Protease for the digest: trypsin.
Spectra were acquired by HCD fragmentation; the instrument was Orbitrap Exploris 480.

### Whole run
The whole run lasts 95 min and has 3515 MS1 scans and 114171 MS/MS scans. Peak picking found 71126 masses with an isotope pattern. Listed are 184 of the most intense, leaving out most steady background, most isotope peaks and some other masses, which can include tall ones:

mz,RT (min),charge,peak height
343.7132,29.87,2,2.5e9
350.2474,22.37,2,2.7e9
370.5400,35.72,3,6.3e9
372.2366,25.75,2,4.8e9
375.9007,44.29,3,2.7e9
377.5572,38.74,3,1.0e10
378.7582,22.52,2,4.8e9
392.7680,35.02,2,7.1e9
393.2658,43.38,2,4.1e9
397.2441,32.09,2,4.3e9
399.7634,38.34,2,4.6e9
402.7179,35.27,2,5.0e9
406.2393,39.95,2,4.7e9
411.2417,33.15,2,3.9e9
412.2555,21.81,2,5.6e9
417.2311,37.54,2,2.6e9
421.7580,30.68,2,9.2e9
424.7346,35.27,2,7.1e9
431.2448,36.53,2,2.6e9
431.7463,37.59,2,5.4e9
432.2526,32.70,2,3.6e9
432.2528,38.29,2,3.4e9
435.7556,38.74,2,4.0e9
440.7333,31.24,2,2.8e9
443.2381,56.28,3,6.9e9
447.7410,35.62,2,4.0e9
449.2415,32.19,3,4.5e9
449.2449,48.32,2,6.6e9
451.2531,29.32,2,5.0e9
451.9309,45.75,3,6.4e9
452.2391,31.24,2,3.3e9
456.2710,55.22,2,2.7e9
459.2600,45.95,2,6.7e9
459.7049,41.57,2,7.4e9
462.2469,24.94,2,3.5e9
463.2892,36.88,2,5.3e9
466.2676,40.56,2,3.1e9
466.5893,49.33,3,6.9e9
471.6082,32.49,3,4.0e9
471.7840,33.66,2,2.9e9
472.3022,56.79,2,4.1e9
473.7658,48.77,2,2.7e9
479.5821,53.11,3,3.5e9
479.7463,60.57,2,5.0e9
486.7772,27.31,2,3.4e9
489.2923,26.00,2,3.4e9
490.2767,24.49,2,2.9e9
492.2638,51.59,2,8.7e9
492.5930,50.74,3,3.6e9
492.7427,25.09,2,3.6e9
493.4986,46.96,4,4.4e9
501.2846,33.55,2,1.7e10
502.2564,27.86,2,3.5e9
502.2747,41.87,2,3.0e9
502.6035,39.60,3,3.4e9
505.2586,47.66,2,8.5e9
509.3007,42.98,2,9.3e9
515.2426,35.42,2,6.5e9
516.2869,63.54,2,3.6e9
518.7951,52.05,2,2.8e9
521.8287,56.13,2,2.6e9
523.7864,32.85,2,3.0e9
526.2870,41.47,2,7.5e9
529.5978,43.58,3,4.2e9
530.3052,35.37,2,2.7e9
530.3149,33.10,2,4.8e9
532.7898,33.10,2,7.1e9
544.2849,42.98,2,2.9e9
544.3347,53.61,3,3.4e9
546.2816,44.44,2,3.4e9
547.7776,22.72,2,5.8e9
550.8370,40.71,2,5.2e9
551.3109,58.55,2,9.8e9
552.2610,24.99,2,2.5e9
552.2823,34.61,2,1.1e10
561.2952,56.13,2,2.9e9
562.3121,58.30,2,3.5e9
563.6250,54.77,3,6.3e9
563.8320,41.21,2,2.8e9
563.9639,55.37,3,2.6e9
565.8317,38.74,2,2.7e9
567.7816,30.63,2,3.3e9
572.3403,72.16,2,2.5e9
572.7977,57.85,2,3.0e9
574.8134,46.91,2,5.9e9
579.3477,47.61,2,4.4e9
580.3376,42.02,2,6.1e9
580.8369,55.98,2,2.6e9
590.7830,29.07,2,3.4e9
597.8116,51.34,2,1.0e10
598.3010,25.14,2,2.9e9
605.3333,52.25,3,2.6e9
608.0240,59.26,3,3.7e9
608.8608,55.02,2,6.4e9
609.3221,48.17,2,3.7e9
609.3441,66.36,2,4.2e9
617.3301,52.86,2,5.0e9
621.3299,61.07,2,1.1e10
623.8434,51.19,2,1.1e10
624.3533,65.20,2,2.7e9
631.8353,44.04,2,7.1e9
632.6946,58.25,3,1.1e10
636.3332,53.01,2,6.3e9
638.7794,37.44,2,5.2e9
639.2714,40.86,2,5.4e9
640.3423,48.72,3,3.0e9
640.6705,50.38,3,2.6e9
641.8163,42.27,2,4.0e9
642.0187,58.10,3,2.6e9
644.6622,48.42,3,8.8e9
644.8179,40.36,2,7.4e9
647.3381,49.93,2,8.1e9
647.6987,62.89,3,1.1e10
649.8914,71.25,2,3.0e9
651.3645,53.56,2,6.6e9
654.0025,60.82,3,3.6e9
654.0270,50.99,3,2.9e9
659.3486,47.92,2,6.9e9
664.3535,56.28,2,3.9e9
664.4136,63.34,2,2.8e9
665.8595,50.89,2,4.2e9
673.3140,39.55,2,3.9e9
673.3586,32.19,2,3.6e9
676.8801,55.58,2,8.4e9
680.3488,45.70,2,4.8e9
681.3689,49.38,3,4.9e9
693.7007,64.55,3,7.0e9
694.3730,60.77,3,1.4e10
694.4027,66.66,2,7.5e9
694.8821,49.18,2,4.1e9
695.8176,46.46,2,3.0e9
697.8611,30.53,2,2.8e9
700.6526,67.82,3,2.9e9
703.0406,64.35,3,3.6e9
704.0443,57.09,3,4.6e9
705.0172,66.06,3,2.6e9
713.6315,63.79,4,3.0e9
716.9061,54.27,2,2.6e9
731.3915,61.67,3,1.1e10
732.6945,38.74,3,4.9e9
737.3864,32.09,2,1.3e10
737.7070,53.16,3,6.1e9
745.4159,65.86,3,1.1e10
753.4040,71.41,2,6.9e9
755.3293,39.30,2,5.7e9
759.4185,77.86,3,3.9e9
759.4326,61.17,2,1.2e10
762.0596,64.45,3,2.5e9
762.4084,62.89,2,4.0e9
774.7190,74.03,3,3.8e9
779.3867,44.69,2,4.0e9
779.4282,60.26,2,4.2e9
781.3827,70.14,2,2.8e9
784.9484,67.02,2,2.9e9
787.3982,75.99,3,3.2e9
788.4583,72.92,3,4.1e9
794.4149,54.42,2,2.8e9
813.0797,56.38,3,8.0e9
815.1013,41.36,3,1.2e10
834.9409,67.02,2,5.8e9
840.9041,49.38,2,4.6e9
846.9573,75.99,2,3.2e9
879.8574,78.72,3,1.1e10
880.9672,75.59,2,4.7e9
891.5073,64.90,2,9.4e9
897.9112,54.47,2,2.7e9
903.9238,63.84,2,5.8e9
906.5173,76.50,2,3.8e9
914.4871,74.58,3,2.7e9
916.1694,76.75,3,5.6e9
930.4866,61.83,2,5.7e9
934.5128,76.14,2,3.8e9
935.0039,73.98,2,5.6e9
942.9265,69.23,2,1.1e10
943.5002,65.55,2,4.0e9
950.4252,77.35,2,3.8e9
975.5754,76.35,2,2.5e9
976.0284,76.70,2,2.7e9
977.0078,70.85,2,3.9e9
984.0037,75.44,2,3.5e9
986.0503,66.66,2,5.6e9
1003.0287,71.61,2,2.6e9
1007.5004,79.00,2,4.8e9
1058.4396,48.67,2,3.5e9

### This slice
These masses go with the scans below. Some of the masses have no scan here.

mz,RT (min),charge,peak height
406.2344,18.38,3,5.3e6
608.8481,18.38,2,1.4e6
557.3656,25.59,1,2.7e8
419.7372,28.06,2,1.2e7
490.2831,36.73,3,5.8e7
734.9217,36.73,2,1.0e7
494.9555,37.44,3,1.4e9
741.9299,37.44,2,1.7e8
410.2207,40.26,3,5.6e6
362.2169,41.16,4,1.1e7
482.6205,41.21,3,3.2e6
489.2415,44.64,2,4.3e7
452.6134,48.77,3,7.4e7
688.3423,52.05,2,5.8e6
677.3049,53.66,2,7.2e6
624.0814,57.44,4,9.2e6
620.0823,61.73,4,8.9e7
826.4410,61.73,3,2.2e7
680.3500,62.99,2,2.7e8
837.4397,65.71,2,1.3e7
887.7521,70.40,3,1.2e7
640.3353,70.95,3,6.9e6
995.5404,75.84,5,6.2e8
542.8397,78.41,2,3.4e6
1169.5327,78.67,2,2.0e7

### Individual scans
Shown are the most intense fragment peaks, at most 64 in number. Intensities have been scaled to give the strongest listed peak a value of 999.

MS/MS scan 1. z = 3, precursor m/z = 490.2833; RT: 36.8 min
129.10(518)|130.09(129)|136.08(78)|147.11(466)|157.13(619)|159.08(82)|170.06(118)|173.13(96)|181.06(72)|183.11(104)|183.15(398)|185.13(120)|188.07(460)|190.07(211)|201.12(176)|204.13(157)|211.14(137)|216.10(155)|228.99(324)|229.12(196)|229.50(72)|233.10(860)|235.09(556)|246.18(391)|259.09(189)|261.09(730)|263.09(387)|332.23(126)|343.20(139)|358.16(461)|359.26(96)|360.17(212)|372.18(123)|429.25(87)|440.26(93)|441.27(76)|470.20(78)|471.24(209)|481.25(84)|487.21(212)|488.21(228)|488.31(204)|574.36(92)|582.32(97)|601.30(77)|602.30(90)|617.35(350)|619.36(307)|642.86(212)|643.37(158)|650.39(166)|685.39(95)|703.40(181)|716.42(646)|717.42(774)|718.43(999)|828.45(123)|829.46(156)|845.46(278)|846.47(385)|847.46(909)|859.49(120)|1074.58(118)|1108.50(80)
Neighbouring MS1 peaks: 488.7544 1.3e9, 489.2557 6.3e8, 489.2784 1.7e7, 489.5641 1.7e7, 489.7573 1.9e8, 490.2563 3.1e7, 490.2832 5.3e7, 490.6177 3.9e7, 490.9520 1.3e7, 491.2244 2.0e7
Peak labels: y1 at 147.11; y2 at 204.13; y3 at 332.23; y5 at 574.36; y6 at 703.40; y8 at 859.49; y10 at 1074.58; y12(2+) at 642.86; b2 at 185.13; y1-H2O at 129.10; y1-NH3 at 130.09; y6-H2O at 685.39; y6-H2O(2+) at 343.20; a2 at 157.13
Candidate sequences:
1. ALPLSQGVEEIKGK	99%

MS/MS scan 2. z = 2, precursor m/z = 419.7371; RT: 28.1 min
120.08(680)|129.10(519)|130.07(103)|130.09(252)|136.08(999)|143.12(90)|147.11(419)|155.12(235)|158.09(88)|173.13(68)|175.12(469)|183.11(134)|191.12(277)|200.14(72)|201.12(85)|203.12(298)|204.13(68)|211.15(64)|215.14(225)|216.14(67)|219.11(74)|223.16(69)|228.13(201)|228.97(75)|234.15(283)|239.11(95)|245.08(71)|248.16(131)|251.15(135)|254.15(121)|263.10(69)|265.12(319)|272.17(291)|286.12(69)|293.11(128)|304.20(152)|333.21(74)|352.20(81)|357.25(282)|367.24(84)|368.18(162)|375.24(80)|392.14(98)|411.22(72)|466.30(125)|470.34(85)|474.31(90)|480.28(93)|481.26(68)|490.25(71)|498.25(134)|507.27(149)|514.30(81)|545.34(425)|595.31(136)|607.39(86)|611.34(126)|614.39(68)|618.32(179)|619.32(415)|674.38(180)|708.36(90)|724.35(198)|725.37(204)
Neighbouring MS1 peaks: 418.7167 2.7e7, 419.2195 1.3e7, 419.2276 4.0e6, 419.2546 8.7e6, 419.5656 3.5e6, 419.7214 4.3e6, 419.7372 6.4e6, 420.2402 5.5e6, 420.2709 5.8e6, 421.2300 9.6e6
Peak labels: y1 at 147.11; y2 at 248.16; y3 at 411.22; y4 at 498.25; y5 at 611.34; b2 at 228.13; y1-H2O at 129.10; y1-NH3 at 130.09; y6-NH3 at 708.36; a2 at 200.14; immonium Y at 136.08
Candidate sequences:
1. LNISYTK	95%

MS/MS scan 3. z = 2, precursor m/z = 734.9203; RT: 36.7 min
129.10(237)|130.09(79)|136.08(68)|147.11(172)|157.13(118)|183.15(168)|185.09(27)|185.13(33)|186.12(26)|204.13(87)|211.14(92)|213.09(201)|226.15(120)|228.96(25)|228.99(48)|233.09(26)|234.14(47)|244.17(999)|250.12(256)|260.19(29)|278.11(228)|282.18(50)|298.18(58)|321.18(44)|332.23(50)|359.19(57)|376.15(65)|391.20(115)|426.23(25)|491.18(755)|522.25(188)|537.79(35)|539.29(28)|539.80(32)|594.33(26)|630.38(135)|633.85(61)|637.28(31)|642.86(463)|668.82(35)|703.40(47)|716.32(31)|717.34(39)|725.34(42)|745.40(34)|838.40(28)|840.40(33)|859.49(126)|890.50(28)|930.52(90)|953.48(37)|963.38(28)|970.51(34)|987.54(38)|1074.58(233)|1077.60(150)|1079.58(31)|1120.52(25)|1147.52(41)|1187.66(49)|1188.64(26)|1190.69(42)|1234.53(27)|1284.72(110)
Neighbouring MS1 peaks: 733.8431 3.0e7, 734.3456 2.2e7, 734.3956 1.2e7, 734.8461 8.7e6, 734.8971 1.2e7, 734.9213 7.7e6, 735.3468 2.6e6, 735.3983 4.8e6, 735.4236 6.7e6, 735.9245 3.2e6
Same neutral mass as scan 1, at another charge and at about the same time. Recurring here: scan 1's b2, y1, y2, y3, y6, y8, y10 and y12(2+).
Peak labels: y1 at 147.11; y2 at 204.13; y3 at 332.23; y6 at 703.40; y8 at 859.49; y9 at 987.54; y10 at 1074.58; y10(2+) at 537.79; y11 at 1187.66; y11(2+) at 594.33; y12 at 1284.72; y12(2+) at 642.86; b2 at 185.13; b3 at 282.18; y1-H2O at 129.10; y1-NH3 at 130.09; y2-H2O at 186.12; y9-NH3 at 970.51; y12-H2O(2+) at 633.85; a2 at 157.13; int PLS at 298.18
Candidate sequences:
1. ALPLSQGVEEIKGK	99%

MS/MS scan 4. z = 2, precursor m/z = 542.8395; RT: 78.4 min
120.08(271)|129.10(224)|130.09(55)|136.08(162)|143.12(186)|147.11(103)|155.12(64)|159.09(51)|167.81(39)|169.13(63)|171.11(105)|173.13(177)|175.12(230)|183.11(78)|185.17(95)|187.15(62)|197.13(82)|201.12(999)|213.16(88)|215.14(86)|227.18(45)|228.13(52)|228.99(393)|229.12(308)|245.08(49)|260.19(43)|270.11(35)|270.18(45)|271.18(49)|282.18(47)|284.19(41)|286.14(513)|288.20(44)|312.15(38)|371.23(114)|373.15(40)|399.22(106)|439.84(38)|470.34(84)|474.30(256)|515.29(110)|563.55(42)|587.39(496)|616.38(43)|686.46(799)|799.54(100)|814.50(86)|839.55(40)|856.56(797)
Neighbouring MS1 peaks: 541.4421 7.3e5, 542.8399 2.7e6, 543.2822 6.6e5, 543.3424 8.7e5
Peak labels: y1 at 175.12; y2 at 288.20; y4 at 474.30; y5 at 587.39; y6 at 686.46; y7 at 799.54; y8 at 856.56; b2 at 229.12; b3 at 286.14; b4 at 399.22; y2-NH3 at 271.18; y8-NH3 at 839.55; a2 at 201.12; a4 at 371.23; int LG-CO at 143.12; int LG at 171.11; int LV-CO at 185.17; int LV at 213.16; int GLV at 270.18; int LGL at 284.19
Candidate sequences:
1. DLGLVLSVIR	99%

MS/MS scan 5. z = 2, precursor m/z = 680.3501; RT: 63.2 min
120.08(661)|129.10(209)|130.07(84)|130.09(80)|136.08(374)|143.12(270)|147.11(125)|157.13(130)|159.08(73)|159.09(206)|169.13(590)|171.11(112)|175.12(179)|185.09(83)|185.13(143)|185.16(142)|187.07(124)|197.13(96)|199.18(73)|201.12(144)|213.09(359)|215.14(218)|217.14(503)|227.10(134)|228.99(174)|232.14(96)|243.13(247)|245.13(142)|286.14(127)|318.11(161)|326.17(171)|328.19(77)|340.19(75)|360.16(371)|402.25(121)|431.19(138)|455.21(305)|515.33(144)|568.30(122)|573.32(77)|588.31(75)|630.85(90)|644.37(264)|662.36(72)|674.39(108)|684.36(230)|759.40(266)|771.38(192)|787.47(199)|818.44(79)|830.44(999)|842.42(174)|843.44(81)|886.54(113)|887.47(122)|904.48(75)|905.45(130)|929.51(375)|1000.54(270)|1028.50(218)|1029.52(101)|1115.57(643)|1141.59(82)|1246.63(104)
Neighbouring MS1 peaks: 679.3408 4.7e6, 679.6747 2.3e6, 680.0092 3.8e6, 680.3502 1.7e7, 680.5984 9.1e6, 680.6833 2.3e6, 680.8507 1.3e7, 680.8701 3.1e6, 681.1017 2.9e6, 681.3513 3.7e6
Peak labels: y1 at 175.12; y2 at 232.14; y4 at 402.25; y5 at 515.33; y6 at 644.37; y7 at 759.40; y8 at 830.44; y9 at 929.51; y10 at 1000.54; y11 at 1115.57; b2 at 245.13; b3 at 360.16; b4 at 431.19; a2 at 217.14; int DAV at 286.14; int MDA at 318.11
Candidate sequences:
1. LMDAVADELGLGR	99%

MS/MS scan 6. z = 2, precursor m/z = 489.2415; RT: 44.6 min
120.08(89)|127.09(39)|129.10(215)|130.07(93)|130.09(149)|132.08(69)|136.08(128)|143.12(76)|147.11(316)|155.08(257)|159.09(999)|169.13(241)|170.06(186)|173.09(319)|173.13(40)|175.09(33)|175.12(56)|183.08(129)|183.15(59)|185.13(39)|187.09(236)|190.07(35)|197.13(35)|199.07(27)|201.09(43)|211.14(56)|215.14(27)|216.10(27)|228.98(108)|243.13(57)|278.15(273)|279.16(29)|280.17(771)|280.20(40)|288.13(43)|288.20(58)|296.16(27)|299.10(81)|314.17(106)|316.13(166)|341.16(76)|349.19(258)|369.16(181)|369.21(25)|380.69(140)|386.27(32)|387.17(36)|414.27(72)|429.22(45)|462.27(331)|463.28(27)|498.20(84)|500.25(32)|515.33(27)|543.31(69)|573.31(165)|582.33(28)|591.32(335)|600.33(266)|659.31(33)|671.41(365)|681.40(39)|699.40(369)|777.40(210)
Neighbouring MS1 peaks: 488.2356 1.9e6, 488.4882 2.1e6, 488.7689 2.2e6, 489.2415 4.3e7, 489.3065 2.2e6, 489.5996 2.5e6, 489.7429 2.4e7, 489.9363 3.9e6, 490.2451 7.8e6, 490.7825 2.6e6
Peak labels: y1 at 147.11; y2 at 278.15; y3 at 349.19; y4 at 462.27; y5 at 591.32; y5(2+) at 296.16; y6 at 777.40; b2 at 201.09; b3 at 387.17; y1-H2O at 129.10; y1-NH3 at 130.09; y5-H2O at 573.31; y6-NH3(2+) at 380.69; b2-H2O at 183.08; b3-H2O at 369.16; b4-H2O at 498.20; a2 at 173.09; int LA at 185.13; int EL-CO at 215.14; int EL at 243.13; int WE-CO at 288.13; int ELA at 314.17; int WE at 316.13; int WEL at 429.22; int AWEL at 500.25; immonium W at 159.09
Candidate sequences:
1. EAWELAMK	99%

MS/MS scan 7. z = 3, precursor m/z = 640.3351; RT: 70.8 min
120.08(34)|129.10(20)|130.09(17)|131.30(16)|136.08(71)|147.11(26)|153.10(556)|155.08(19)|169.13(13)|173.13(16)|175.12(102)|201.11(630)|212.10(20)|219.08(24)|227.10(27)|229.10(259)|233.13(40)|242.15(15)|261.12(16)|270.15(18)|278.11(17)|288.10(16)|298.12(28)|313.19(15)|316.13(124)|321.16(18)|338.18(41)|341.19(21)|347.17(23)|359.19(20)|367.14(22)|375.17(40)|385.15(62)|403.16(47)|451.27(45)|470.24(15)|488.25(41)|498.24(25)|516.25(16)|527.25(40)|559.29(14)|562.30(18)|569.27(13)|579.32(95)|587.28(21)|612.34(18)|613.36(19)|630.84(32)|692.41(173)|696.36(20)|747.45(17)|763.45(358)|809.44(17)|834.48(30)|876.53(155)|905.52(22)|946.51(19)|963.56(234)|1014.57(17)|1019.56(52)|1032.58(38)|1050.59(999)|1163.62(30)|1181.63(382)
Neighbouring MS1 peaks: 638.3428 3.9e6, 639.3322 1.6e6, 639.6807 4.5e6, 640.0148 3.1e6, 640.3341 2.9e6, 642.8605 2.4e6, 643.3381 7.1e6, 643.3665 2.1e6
Peak labels: y1 at 147.11; y6 at 696.36; y7 at 809.44; b2 at 155.08; b3 at 212.10; b4 at 375.17; y1-H2O at 129.10; y1-NH3 at 130.09; a4 at 347.17; immonium Y at 136.08
Candidate sequences:
1. PGGYVGLDLTHLGESYIK	90%

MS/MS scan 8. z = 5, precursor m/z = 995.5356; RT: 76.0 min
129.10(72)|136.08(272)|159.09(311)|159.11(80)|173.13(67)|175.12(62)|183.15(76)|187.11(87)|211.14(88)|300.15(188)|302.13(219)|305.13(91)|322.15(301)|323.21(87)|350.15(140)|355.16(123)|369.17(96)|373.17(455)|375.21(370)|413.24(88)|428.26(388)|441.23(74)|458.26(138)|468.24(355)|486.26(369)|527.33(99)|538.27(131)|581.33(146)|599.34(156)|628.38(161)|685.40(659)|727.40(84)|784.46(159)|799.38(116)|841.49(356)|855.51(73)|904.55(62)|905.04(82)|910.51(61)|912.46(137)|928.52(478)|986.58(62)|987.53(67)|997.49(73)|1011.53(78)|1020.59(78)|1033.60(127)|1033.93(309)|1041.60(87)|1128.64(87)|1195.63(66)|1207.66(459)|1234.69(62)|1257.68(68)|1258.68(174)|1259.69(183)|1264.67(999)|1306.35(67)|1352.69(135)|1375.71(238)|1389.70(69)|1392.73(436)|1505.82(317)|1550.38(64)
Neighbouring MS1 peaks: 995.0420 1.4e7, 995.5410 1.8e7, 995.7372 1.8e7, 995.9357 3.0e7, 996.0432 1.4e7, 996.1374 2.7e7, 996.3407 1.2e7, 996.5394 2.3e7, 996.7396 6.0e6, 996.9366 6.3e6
Peak labels: no assignments
Candidate sequences: not identified

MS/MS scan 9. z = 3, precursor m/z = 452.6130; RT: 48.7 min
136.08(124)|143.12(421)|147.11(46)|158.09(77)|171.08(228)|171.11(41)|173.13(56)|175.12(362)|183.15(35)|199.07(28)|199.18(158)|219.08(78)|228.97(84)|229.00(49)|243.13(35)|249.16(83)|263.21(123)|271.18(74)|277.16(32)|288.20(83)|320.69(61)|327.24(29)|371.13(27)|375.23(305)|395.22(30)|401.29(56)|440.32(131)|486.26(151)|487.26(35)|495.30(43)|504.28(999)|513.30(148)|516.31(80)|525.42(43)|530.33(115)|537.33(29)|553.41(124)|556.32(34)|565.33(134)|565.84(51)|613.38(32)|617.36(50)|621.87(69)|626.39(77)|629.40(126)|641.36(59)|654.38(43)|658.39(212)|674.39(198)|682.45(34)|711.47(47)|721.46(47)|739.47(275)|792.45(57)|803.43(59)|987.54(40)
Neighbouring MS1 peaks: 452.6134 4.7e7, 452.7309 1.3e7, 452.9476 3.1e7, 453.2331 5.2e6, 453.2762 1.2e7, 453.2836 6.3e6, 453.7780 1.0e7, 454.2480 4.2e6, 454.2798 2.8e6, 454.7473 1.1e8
Peak labels: y1 at 175.12; y2 at 288.20; y3 at 375.23; y4 at 504.28; y5 at 617.36; y6 at 674.39; y7 at 803.43; y9 at 987.54; y10(2+) at 565.33; y11(2+) at 621.87; b4 at 440.32; b5 at 553.41; b6 at 682.45; b7 at 739.47; y1-NH3 at 158.09; y2-NH3 at 271.18; y4-H2O at 486.26; y10-H2O(2+) at 556.32; b7-H2O at 721.46; a2 at 199.18; a5 at 525.42; a7 at 711.47; int GI-CO at 143.12; int GI at 171.11; int LE at 243.13; int IK[Methyl]A at 327.24
Candidate sequences:
1. LIK[Methyl]ALEGIESLR	90%

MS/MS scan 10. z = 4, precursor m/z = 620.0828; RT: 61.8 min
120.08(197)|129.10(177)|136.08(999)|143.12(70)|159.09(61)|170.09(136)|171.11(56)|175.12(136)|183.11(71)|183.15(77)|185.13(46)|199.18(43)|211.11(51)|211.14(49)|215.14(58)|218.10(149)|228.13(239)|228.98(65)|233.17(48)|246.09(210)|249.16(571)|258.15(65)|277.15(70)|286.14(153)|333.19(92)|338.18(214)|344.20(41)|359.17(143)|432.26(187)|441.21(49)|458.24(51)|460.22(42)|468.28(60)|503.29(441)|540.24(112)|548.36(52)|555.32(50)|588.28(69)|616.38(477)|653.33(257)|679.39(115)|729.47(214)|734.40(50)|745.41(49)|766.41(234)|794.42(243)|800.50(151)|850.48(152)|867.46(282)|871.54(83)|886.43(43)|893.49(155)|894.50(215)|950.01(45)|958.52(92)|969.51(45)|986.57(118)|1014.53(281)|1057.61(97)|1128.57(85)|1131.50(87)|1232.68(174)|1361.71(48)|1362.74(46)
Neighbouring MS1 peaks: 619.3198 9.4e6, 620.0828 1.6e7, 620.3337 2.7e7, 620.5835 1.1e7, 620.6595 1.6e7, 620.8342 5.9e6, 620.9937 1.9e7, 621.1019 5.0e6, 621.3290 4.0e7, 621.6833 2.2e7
Peak labels: y1 at 175.12; y4 at 548.36; y5 at 679.39; y6 at 794.42; y7 at 893.49; y10 at 1232.68; y11 at 1361.71; y12(2+) at 745.41; y14(2+) at 850.48; y16(2+) at 958.52; y19(3+) at 734.40; b2 at 277.15; y16-NH3(2+) at 950.01; a2 at 249.16; int IDG at 286.14; int PLKE at 468.28; immonium F at 120.08; immonium Y at 136.08
Candidate sequences:
1. YIDGLESPLKEPNKVDMIIFR	99%
Apparently also in the isolation window: NMITGASQADAAILAVSAR/3 at m/z 620.66, with b2 at 246.09; y3 at 333.19; b3 at 359.17; y4 at 432.26; b4 at 460.22; y5 at 503.29; b6 at 588.28; y6 at 616.38; y7 at 729.47; y8 at 800.50; y9 at 871.54; y10 at 986.57; y11 at 1057.61; b12 at 1131.50

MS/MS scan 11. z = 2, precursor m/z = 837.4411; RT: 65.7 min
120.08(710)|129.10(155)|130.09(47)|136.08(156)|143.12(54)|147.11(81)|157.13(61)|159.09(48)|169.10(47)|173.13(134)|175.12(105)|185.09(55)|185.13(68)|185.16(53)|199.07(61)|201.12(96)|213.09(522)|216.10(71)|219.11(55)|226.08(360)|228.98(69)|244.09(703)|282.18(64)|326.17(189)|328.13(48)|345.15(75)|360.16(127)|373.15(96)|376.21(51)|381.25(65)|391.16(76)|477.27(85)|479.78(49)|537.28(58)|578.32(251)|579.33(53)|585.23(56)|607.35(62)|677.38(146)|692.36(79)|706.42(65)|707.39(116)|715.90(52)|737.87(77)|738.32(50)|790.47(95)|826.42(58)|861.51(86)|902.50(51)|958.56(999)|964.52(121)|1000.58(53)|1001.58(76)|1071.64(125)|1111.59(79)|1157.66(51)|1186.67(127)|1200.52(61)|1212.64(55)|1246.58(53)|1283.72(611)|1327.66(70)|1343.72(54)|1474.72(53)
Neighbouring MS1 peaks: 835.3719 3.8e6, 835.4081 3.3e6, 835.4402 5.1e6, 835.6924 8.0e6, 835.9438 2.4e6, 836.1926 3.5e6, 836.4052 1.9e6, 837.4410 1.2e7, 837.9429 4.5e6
Peak labels: y1 at 147.11; y4 at 477.27; y5 at 578.32; y6 at 677.38; y7 at 790.47; y8 at 861.51; y9 at 958.56; y9(2+) at 479.78; y10 at 1071.64; y11 at 1186.67; y12 at 1283.72; y13(2+) at 715.90; b2 at 244.09; b3 at 391.16; y1-H2O at 129.10; y1-NH3 at 130.09; y13-NH3(2+) at 707.39; b2-H2O at 226.08; b3-H2O at 373.15; b5-H2O at 585.23; a2 at 216.10; int AL-CO at 157.13; int PA at 169.10; int VT-CO at 173.13; int PD-CO at 185.09; int AL at 185.13; int VT at 201.12; int PD at 213.09; int LPA at 282.18; int PDL at 326.17; int FPD at 360.16; int PALV at 381.25; int PDLPAL at 607.35; immonium F at 120.08
Candidate sequences:
1. ENFPDLPALVTTTQK	99%

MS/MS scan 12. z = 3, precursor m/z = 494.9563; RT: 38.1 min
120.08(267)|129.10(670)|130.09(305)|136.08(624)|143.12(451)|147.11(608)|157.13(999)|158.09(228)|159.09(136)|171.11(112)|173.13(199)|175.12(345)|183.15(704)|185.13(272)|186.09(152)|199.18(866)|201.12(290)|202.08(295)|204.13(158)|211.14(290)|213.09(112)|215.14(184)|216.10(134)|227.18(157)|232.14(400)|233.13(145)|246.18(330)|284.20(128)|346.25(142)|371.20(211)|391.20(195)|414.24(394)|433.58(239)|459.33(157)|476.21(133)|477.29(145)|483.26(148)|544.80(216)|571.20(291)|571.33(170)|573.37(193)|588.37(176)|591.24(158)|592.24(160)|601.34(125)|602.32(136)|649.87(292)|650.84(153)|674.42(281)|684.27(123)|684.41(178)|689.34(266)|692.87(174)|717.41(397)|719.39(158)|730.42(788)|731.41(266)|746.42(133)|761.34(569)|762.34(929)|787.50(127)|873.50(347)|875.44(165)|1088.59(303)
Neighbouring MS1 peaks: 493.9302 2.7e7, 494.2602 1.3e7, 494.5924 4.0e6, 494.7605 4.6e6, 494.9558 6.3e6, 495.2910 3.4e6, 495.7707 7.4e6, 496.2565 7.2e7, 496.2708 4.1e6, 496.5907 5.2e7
Relative to scan 1, the neutral mass is about 14.02 Da heavier. Shared peaks include that scan's b2, y1 and y2. Moved by the same mass: scan 1's y3 to 346.25, y5 to 588.37, y6 to 717.41, y8 to 873.50, y10 to 1088.59.
Peak labels: y1 at 147.11; y2 at 204.13; y3 at 346.25; y4 at 459.33; y5 at 588.37; y6 at 717.41; y8 at 873.50; y10 at 1088.59; y10(2+) at 544.80; y11(2+) at 601.34; y12(2+) at 649.87; y12(3+) at 433.58; b2 at 185.13; y1-H2O at 129.10; y1-NH3 at 130.09; a2 at 157.13; int PLSQG at 483.26
Candidate sequences:
1. ALPLSQGVEEIK[Methyl]GK	90%

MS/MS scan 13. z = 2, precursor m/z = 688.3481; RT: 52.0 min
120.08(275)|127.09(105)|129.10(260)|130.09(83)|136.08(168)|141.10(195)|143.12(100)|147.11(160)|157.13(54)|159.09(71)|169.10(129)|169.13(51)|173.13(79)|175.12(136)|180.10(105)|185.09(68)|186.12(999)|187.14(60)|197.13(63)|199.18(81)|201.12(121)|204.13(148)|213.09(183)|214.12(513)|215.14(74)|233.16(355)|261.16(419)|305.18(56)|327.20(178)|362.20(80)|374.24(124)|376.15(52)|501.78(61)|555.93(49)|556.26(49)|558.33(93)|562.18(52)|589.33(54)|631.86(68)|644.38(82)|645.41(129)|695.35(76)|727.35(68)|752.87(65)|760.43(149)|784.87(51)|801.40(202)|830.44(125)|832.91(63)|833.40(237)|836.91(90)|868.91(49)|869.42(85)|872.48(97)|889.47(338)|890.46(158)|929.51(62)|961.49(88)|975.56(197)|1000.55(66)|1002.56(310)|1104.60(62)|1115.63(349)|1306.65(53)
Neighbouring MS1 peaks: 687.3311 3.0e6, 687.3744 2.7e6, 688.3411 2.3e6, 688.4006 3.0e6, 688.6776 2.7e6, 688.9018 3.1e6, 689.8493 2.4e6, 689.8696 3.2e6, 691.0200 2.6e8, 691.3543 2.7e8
Compared with scan 5, this peptide measures about 16.00 Da heavier. The peaks in common include that scan's y1, y6, y8, y9 and y10. Shifted by that mass: that scan's b3 to 376.15.
Peak labels: y1 at 175.12; y6 at 644.38; y8 at 830.44; y9 at 929.51; y10 at 1000.55; b3 at 376.15; b2-CH4SO at 197.13
Candidate sequences:
1. LM[Oxidation]DAVADELGLGR	90%

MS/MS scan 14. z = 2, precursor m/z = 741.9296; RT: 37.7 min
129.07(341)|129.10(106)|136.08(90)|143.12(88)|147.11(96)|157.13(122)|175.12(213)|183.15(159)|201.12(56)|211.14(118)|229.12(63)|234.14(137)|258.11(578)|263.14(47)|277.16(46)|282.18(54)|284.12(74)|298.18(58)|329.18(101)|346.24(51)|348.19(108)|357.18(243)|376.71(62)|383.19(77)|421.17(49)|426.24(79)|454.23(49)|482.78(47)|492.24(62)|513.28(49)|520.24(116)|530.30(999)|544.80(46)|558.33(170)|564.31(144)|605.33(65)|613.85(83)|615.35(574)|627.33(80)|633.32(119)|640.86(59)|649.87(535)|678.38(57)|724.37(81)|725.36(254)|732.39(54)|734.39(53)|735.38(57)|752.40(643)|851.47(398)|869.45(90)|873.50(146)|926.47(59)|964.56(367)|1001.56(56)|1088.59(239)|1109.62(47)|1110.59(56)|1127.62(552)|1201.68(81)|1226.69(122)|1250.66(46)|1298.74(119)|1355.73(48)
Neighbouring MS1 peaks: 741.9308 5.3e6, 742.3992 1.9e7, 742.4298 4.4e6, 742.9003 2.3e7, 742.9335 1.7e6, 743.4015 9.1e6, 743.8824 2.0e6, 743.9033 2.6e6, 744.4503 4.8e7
The same neutral mass as scan 12, at another charge and at about the same time. Shared peaks include scan 12's y1, y3, y8, y10, y10(2+) and y12(2+).
Peak labels: y1 at 147.11; y3 at 346.24; y8 at 873.50; y9 at 1001.56; y10 at 1088.59; y10(2+) at 544.80; y11 at 1201.68; y12 at 1298.74; y12(2+) at 649.87; b3 at 282.18; y1-H2O at 129.10; y12-H2O(2+) at 640.86; a2 at 157.13
Candidate sequences:
1. ALPLSQGVEEIK[Methyl]GK	80%
2. none of these	20%

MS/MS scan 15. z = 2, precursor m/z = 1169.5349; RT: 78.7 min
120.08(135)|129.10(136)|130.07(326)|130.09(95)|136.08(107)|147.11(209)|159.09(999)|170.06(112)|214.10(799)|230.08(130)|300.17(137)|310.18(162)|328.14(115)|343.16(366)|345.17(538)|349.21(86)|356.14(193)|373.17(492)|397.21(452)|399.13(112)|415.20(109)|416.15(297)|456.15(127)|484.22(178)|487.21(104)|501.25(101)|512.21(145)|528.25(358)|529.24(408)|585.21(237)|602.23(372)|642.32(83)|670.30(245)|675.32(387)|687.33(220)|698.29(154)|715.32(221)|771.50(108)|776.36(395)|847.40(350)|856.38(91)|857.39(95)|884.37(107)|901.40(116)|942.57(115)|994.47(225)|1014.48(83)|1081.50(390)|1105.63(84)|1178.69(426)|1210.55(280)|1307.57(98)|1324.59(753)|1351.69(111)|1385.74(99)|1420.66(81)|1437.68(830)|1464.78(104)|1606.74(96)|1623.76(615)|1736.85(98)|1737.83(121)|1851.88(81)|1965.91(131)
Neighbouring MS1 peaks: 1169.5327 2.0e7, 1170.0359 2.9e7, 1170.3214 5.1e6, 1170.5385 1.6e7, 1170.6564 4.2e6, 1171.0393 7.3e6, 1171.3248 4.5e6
Peak labels: y1 at 147.11; y2 at 310.18; y3 at 397.21; y4 at 528.25; y5 at 675.32; y6 at 776.36; y7 at 847.40; y8 at 994.47; y9 at 1081.50; y10 at 1210.55; y11 at 1324.59; y12 at 1437.68; y13 at 1623.76; y14 at 1736.85; y15 at 1851.88; y16 at 1965.91; b2 at 373.17; b3 at 487.21; b4 at 602.23; b5 at 715.32; b6 at 901.40; b7 at 1014.48; y1-H2O at 129.10; y1-NH3 at 130.09; y11-NH3 at 1307.57; y12-NH3 at 1420.66; y13-NH3 at 1606.74; b4-NH3 at 585.21; b5-NH3 at 698.29; b6-NH3 at 884.37; a2 at 345.17; a5 at 687.33; int ND at 230.08; int LW at 300.17; int NDL at 343.16; int DLW at 415.20; int WND at 416.15; int WNDL at 529.24; immonium F at 120.08; immonium Y at 136.08; immonium W at 159.09
Candidate sequences:
1. WWNDLWLNESFATFMSYK	99%

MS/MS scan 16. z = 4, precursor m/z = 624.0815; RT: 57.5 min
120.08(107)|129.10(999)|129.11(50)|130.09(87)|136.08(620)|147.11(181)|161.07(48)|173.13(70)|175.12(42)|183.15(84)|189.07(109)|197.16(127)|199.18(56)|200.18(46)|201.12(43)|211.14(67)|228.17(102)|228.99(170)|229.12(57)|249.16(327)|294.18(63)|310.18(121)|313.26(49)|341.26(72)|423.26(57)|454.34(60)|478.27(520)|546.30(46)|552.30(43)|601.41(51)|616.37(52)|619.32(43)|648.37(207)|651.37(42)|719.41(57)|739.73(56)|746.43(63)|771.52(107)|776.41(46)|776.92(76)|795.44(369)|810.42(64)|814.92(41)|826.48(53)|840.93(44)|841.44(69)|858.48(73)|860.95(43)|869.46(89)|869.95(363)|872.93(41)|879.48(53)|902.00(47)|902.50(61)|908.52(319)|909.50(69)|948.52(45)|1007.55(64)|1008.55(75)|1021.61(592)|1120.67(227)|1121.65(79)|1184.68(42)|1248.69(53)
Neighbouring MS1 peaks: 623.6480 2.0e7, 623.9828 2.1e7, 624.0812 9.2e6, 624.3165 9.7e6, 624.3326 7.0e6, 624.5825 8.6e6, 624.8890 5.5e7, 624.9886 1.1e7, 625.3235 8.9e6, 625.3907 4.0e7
Compared with scan 10, this peptide measures about 15.99 Da heavier. The peaks in common include scan 10's y1. Moved by the same mass, divided by the ion's charge: that scan's y6 to 810.42, y7 to 909.50, y10 to 1248.69, y14(2+) to 858.48, y19(3+) to 739.73.
Peak labels: y1 at 175.12; y6 at 810.42; y7 at 909.50; y10 at 1248.69; y14(2+) at 858.48; y15(2+) at 902.00; y19(3+) at 739.73; y6-CH4SO at 746.43; y14-CH4SO(2+) at 826.48; a2 at 249.16; immonium F at 120.08; immonium R at 129.11; immonium Y at 136.08; y15(2+) M+1 at 902.50
Candidate sequences:
1. YIDGLESPLKEPNKVDM[Oxidation]IIFR	90%
Apparently also in the isolation window: KVILFGIPSFK/2 at m/z 624.89, with y1 at 147.11; y2 at 294.18; b3 at 341.26; y4 at 478.27; b5 at 601.41; y6 at 648.37; b7 at 771.52; y9 at 1021.61

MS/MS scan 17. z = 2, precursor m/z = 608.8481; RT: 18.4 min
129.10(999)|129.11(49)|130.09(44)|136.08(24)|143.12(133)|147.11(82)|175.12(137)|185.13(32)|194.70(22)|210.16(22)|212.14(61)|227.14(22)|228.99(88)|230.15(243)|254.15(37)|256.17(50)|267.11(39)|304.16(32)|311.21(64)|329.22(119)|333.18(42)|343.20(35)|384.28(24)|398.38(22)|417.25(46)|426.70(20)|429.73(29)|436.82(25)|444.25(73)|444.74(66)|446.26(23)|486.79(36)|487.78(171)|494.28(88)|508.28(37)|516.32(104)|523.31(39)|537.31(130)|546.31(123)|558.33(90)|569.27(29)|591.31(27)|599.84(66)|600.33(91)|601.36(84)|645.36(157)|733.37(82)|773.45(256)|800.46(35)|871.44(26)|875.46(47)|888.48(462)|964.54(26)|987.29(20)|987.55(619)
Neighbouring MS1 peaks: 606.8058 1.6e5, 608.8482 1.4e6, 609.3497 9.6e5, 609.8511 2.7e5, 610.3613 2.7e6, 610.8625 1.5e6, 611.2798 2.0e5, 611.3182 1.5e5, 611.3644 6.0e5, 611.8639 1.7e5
Peak labels: y1 at 175.12; y2 at 304.16; y3 at 417.25; y4 at 516.32; y5 at 645.36; y6 at 773.45; y7 at 888.48; y7(2+) at 444.74; y8 at 987.55; y8(2+) at 494.28; y9(2+) at 558.33; b2 at 230.15; b3 at 329.22; b4 at 444.25; b7 at 800.46; b2-H2O at 212.14; b3-H2O at 311.21; parent-H2O(2+) at 599.84; parent-NH3(2+) at 600.33; immonium R at 129.11
Candidate sequences:
1. TKVDKEVIER	99%

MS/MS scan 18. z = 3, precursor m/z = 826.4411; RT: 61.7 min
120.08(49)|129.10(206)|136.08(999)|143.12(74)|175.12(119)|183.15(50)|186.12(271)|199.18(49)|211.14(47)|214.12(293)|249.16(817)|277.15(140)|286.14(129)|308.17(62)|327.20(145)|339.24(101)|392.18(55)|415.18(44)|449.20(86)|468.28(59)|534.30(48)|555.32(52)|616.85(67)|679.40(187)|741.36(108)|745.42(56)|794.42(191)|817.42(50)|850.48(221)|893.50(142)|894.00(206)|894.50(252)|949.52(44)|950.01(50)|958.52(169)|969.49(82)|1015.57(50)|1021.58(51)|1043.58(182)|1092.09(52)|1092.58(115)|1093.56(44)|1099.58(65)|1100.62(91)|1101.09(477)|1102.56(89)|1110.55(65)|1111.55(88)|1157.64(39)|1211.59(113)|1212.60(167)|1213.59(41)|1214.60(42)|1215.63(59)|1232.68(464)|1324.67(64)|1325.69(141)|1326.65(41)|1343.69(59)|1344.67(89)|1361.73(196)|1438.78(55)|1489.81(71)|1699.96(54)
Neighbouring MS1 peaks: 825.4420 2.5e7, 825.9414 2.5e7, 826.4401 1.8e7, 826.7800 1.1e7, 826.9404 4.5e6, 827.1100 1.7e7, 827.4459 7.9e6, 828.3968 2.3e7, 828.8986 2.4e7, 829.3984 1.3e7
Same neutral mass as scan 10, at another charge and at about the same time. Shared peaks include scan 10's y5, y6, y7, y10, y11, y12(2+), y14(2+) and y16(2+).
Peak labels: y1 at 175.12; y5 at 679.40; y6 at 794.42; y7 at 893.50; y8 at 1021.58; y10 at 1232.68; y10(2+) at 616.85; y11 at 1361.73; y12 at 1489.81; y12(2+) at 745.42; y14 at 1699.96; y14(2+) at 850.48; y15(2+) at 894.00; y16(2+) at 958.52; y18(2+) at 1043.58; y19(2+) at 1101.09; y20(2+) at 1157.64; b2 at 277.15; b3 at 392.18; b4 at 449.20; y16-H2O(2+) at 949.52; y16-NH3(2+) at 950.01; y19-H2O(2+) at 1092.09; y19-NH3(2+) at 1092.58; b10-NH3 at 1099.58; b12-H2O at 1324.67; a2 at 249.16; int PL-CO at 183.15; int PL at 211.14; int IDG at 286.14; int PLK at 339.24; int DGLE at 415.18; int PLKE at 468.28; immonium F at 120.08; immonium Y at 136.08; y15(2+) M+1 at 894.50
Candidate sequences:
1. YIDGLESPLKEPNKVDMIIFR	99%

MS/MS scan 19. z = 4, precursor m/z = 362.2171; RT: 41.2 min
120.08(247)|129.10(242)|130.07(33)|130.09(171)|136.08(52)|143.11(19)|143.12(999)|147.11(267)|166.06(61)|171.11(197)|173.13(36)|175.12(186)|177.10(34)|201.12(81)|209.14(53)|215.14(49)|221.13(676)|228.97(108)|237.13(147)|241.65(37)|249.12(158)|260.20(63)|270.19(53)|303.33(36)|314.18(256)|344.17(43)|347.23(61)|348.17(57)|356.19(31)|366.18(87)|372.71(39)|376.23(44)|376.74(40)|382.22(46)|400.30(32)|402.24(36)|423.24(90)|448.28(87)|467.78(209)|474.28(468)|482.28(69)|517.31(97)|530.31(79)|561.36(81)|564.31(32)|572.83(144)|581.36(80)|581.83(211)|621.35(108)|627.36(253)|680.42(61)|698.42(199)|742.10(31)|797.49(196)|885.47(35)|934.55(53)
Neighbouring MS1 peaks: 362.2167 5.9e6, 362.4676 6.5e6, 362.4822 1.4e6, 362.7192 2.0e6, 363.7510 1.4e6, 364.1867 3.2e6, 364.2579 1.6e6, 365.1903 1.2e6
Peak labels: y1 at 147.11; y2 at 260.20; y3 at 347.23; y4 at 448.28; y5 at 561.36; y6 at 698.42; y7 at 797.49; y8 at 934.55; y8(2+) at 467.78; y9(2+) at 517.31; y10(2+) at 581.83; b2 at 171.11; y1-H2O at 129.10; y1-NH3 at 130.09; y6-H2O at 680.42; y10-H2O(2+) at 572.83; a2 at 143.12; int SL-CO at 173.13; int SL at 201.12; int VH-CO at 209.14; int LT at 215.14; int VH at 237.13; int EVH-H2O at 348.17; int EVH at 366.18
Candidate sequences:
1. IGLEVHVHLTSLK	99%

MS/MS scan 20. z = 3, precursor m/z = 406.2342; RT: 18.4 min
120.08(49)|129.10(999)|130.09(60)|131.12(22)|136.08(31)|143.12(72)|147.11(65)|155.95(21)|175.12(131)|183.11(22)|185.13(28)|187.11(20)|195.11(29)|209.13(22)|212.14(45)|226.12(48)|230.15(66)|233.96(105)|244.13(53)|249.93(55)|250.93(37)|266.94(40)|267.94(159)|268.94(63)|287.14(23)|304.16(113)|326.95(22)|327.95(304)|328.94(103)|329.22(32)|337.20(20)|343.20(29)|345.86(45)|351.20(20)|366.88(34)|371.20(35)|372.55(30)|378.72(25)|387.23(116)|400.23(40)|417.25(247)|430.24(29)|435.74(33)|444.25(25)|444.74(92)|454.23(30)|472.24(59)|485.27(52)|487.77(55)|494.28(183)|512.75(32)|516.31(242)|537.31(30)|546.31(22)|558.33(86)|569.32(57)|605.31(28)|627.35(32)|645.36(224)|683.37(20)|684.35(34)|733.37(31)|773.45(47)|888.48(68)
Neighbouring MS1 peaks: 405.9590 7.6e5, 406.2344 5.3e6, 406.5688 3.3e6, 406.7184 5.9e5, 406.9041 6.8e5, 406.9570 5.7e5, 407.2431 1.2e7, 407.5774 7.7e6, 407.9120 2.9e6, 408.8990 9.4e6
Same neutral mass as scan 17, at another charge and at about the same time. Recurring here: scan 17's y3, y4, y5, y6, y7, y7(2+), y8(2+) and y9(2+).
Peak labels: y1 at 175.12; y2 at 304.16; y3 at 417.25; y3(2+) at 209.13; y4 at 516.31; y5 at 645.36; y6 at 773.45; y6(2+) at 387.23; y7 at 888.48; y7(2+) at 444.74; y8(2+) at 494.28; y9(2+) at 558.33; y9(3+) at 372.55; b2 at 230.15; b3 at 329.22; b4 at 444.25; b6(2+) at 351.20; y2-NH3 at 287.14; y5-H2O at 627.35; y6-NH3(2+) at 378.72; y7-H2O(2+) at 435.74; y8-H2O(2+) at 485.27; b2-H2O at 212.14; b6-H2O at 683.37; parent-H2O(3+) at 400.23; int DK at 244.13; int KVD at 343.20; int VDKE at 472.24
Candidate sequences:
1. TKVDKEVIER	99%

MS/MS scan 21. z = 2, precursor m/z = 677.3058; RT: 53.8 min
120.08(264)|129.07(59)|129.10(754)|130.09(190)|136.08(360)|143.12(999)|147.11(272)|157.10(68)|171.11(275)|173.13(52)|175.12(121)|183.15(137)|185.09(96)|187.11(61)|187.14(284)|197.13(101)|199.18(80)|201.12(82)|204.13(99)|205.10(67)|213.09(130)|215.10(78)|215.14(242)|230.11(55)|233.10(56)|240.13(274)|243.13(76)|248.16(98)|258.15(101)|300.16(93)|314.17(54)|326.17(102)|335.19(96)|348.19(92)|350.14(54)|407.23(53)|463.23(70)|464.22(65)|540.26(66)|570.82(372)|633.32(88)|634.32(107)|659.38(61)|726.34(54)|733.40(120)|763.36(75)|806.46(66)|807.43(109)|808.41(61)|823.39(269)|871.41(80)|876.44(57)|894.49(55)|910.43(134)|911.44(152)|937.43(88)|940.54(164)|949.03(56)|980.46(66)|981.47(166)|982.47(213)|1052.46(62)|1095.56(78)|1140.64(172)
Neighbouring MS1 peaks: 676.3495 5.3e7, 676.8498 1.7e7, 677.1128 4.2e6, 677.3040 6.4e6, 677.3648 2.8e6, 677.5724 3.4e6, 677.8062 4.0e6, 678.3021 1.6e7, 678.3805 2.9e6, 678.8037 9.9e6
Peak labels: y1 at 175.12; y4 at 540.26; y5 at 726.34; y6 at 823.39; y7 at 937.43; y8 at 1052.46; b2 at 205.10; immonium F at 120.08; immonium Y at 136.08
Candidate sequences:
1. FGPDNPWYMAR	90%

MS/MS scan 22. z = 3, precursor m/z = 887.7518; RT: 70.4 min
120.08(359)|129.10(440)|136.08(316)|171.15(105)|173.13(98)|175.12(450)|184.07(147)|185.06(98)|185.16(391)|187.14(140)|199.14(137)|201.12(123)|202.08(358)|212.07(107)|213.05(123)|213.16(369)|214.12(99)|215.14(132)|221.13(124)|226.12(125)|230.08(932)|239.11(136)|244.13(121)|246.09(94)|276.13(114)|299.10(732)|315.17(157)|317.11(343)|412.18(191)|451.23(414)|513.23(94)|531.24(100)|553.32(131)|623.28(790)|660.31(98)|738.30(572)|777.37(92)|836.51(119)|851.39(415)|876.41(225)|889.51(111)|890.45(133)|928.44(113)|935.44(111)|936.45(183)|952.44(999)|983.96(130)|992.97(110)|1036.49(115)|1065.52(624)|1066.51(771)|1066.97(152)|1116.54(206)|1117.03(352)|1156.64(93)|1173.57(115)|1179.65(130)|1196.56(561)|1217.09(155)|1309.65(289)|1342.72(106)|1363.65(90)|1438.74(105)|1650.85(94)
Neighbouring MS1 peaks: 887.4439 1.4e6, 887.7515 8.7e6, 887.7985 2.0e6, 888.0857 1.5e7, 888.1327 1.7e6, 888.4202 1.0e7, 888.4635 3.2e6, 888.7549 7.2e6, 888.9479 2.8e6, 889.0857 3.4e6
Peak labels: y1 at 175.12; y3 at 451.23; y3(2+) at 226.12; y5 at 623.28; y6 at 738.30; y7 at 851.39; y8 at 952.44; y9 at 1065.52; y10 at 1196.56; y11 at 1309.65; b2 at 230.08; b3 at 317.11; b5 at 531.24; b2-H2O at 212.07; b2-NH3 at 213.05; b3-H2O at 299.10; b4-H2O at 412.18; b5-H2O at 513.23; a2 at 202.08; int SL-CO at 173.13; int LT-CO at 187.14; int SL at 201.12; int LT at 215.14; int FQ at 276.13; immonium F at 120.08
Candidate sequences:
1. NDSLTFQSGEDRLMITLDGDFER isolated at M+2	99%

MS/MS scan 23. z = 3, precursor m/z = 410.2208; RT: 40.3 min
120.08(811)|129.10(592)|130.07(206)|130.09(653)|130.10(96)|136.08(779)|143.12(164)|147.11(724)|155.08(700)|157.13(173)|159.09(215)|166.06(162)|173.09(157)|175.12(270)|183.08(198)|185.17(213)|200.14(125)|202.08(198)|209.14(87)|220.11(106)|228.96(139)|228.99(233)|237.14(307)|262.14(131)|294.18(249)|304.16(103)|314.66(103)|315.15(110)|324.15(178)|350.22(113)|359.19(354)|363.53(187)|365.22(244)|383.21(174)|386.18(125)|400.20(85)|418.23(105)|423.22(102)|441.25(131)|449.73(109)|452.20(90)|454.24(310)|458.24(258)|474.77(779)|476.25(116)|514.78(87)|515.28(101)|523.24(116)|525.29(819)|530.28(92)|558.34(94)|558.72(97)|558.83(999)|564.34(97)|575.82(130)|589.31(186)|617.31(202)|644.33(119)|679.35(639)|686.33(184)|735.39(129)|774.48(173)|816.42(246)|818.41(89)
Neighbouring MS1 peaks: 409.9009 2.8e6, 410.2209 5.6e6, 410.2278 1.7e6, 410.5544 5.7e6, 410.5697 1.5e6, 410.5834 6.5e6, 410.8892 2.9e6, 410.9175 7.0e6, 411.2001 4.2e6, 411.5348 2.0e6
Peak labels: y1 at 147.11; y2 at 294.18; y3 at 365.22; y5 at 679.35; y6 at 816.42; y7(2+) at 458.24; y8(2+) at 514.78; y1-H2O at 129.10; y1-NH3 at 130.09; y4-NH3 at 476.25; y6-NH3(2+) at 400.20; y7-NH3(2+) at 449.73; b2-H2O at 183.08; a2 at 173.09; int LVH at 350.22; int WQA at 386.18; int VHW at 423.22; int HWQ at 452.20; int HWQA at 523.24; immonium F at 120.08; immonium W at 159.09; y8(2+) M+1 at 515.28
Candidate sequences:
1. EALVHWQAFK	99%

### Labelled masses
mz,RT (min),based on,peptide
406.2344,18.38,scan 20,TKVDKEVIER
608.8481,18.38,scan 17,TKVDKEVIER
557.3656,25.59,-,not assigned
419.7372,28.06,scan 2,LNISYTK
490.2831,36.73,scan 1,ALPLSQGVEEIKGK
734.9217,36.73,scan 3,ALPLSQGVEEIKGK
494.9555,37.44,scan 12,ALPLSQGVEEIK[Methyl]GK
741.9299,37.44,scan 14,ALPLSQGVEEIK[Methyl]GK (uncertain)
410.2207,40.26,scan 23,EALVHWQAFK
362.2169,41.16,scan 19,IGLEVHVHLTSLK
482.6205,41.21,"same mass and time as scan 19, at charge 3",IGLEVHVHLTSLK
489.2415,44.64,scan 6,EAWELAMK
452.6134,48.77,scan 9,LIK[Methyl]ALEGIESLR
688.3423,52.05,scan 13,LM[Oxidation]DAVADELGLGR
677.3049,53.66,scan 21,FGPDNPWYMAR
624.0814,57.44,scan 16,YIDGLESPLKEPNKVDM[Oxidation]IIFR
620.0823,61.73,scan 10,YIDGLESPLKEPNKVDMIIFR
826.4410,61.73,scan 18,YIDGLESPLKEPNKVDMIIFR
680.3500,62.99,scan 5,LMDAVADELGLGR
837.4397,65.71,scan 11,ENFPDLPALVTTTQK
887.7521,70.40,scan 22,NDSLTFQSGEDRLMITLDGDFER isolated at M+2
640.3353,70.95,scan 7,PGGYVGLDLTHLGESYIK
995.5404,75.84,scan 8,not assigned
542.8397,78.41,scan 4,DLGLVLSVIR
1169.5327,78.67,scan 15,WWNDLWLNESFATFMSYK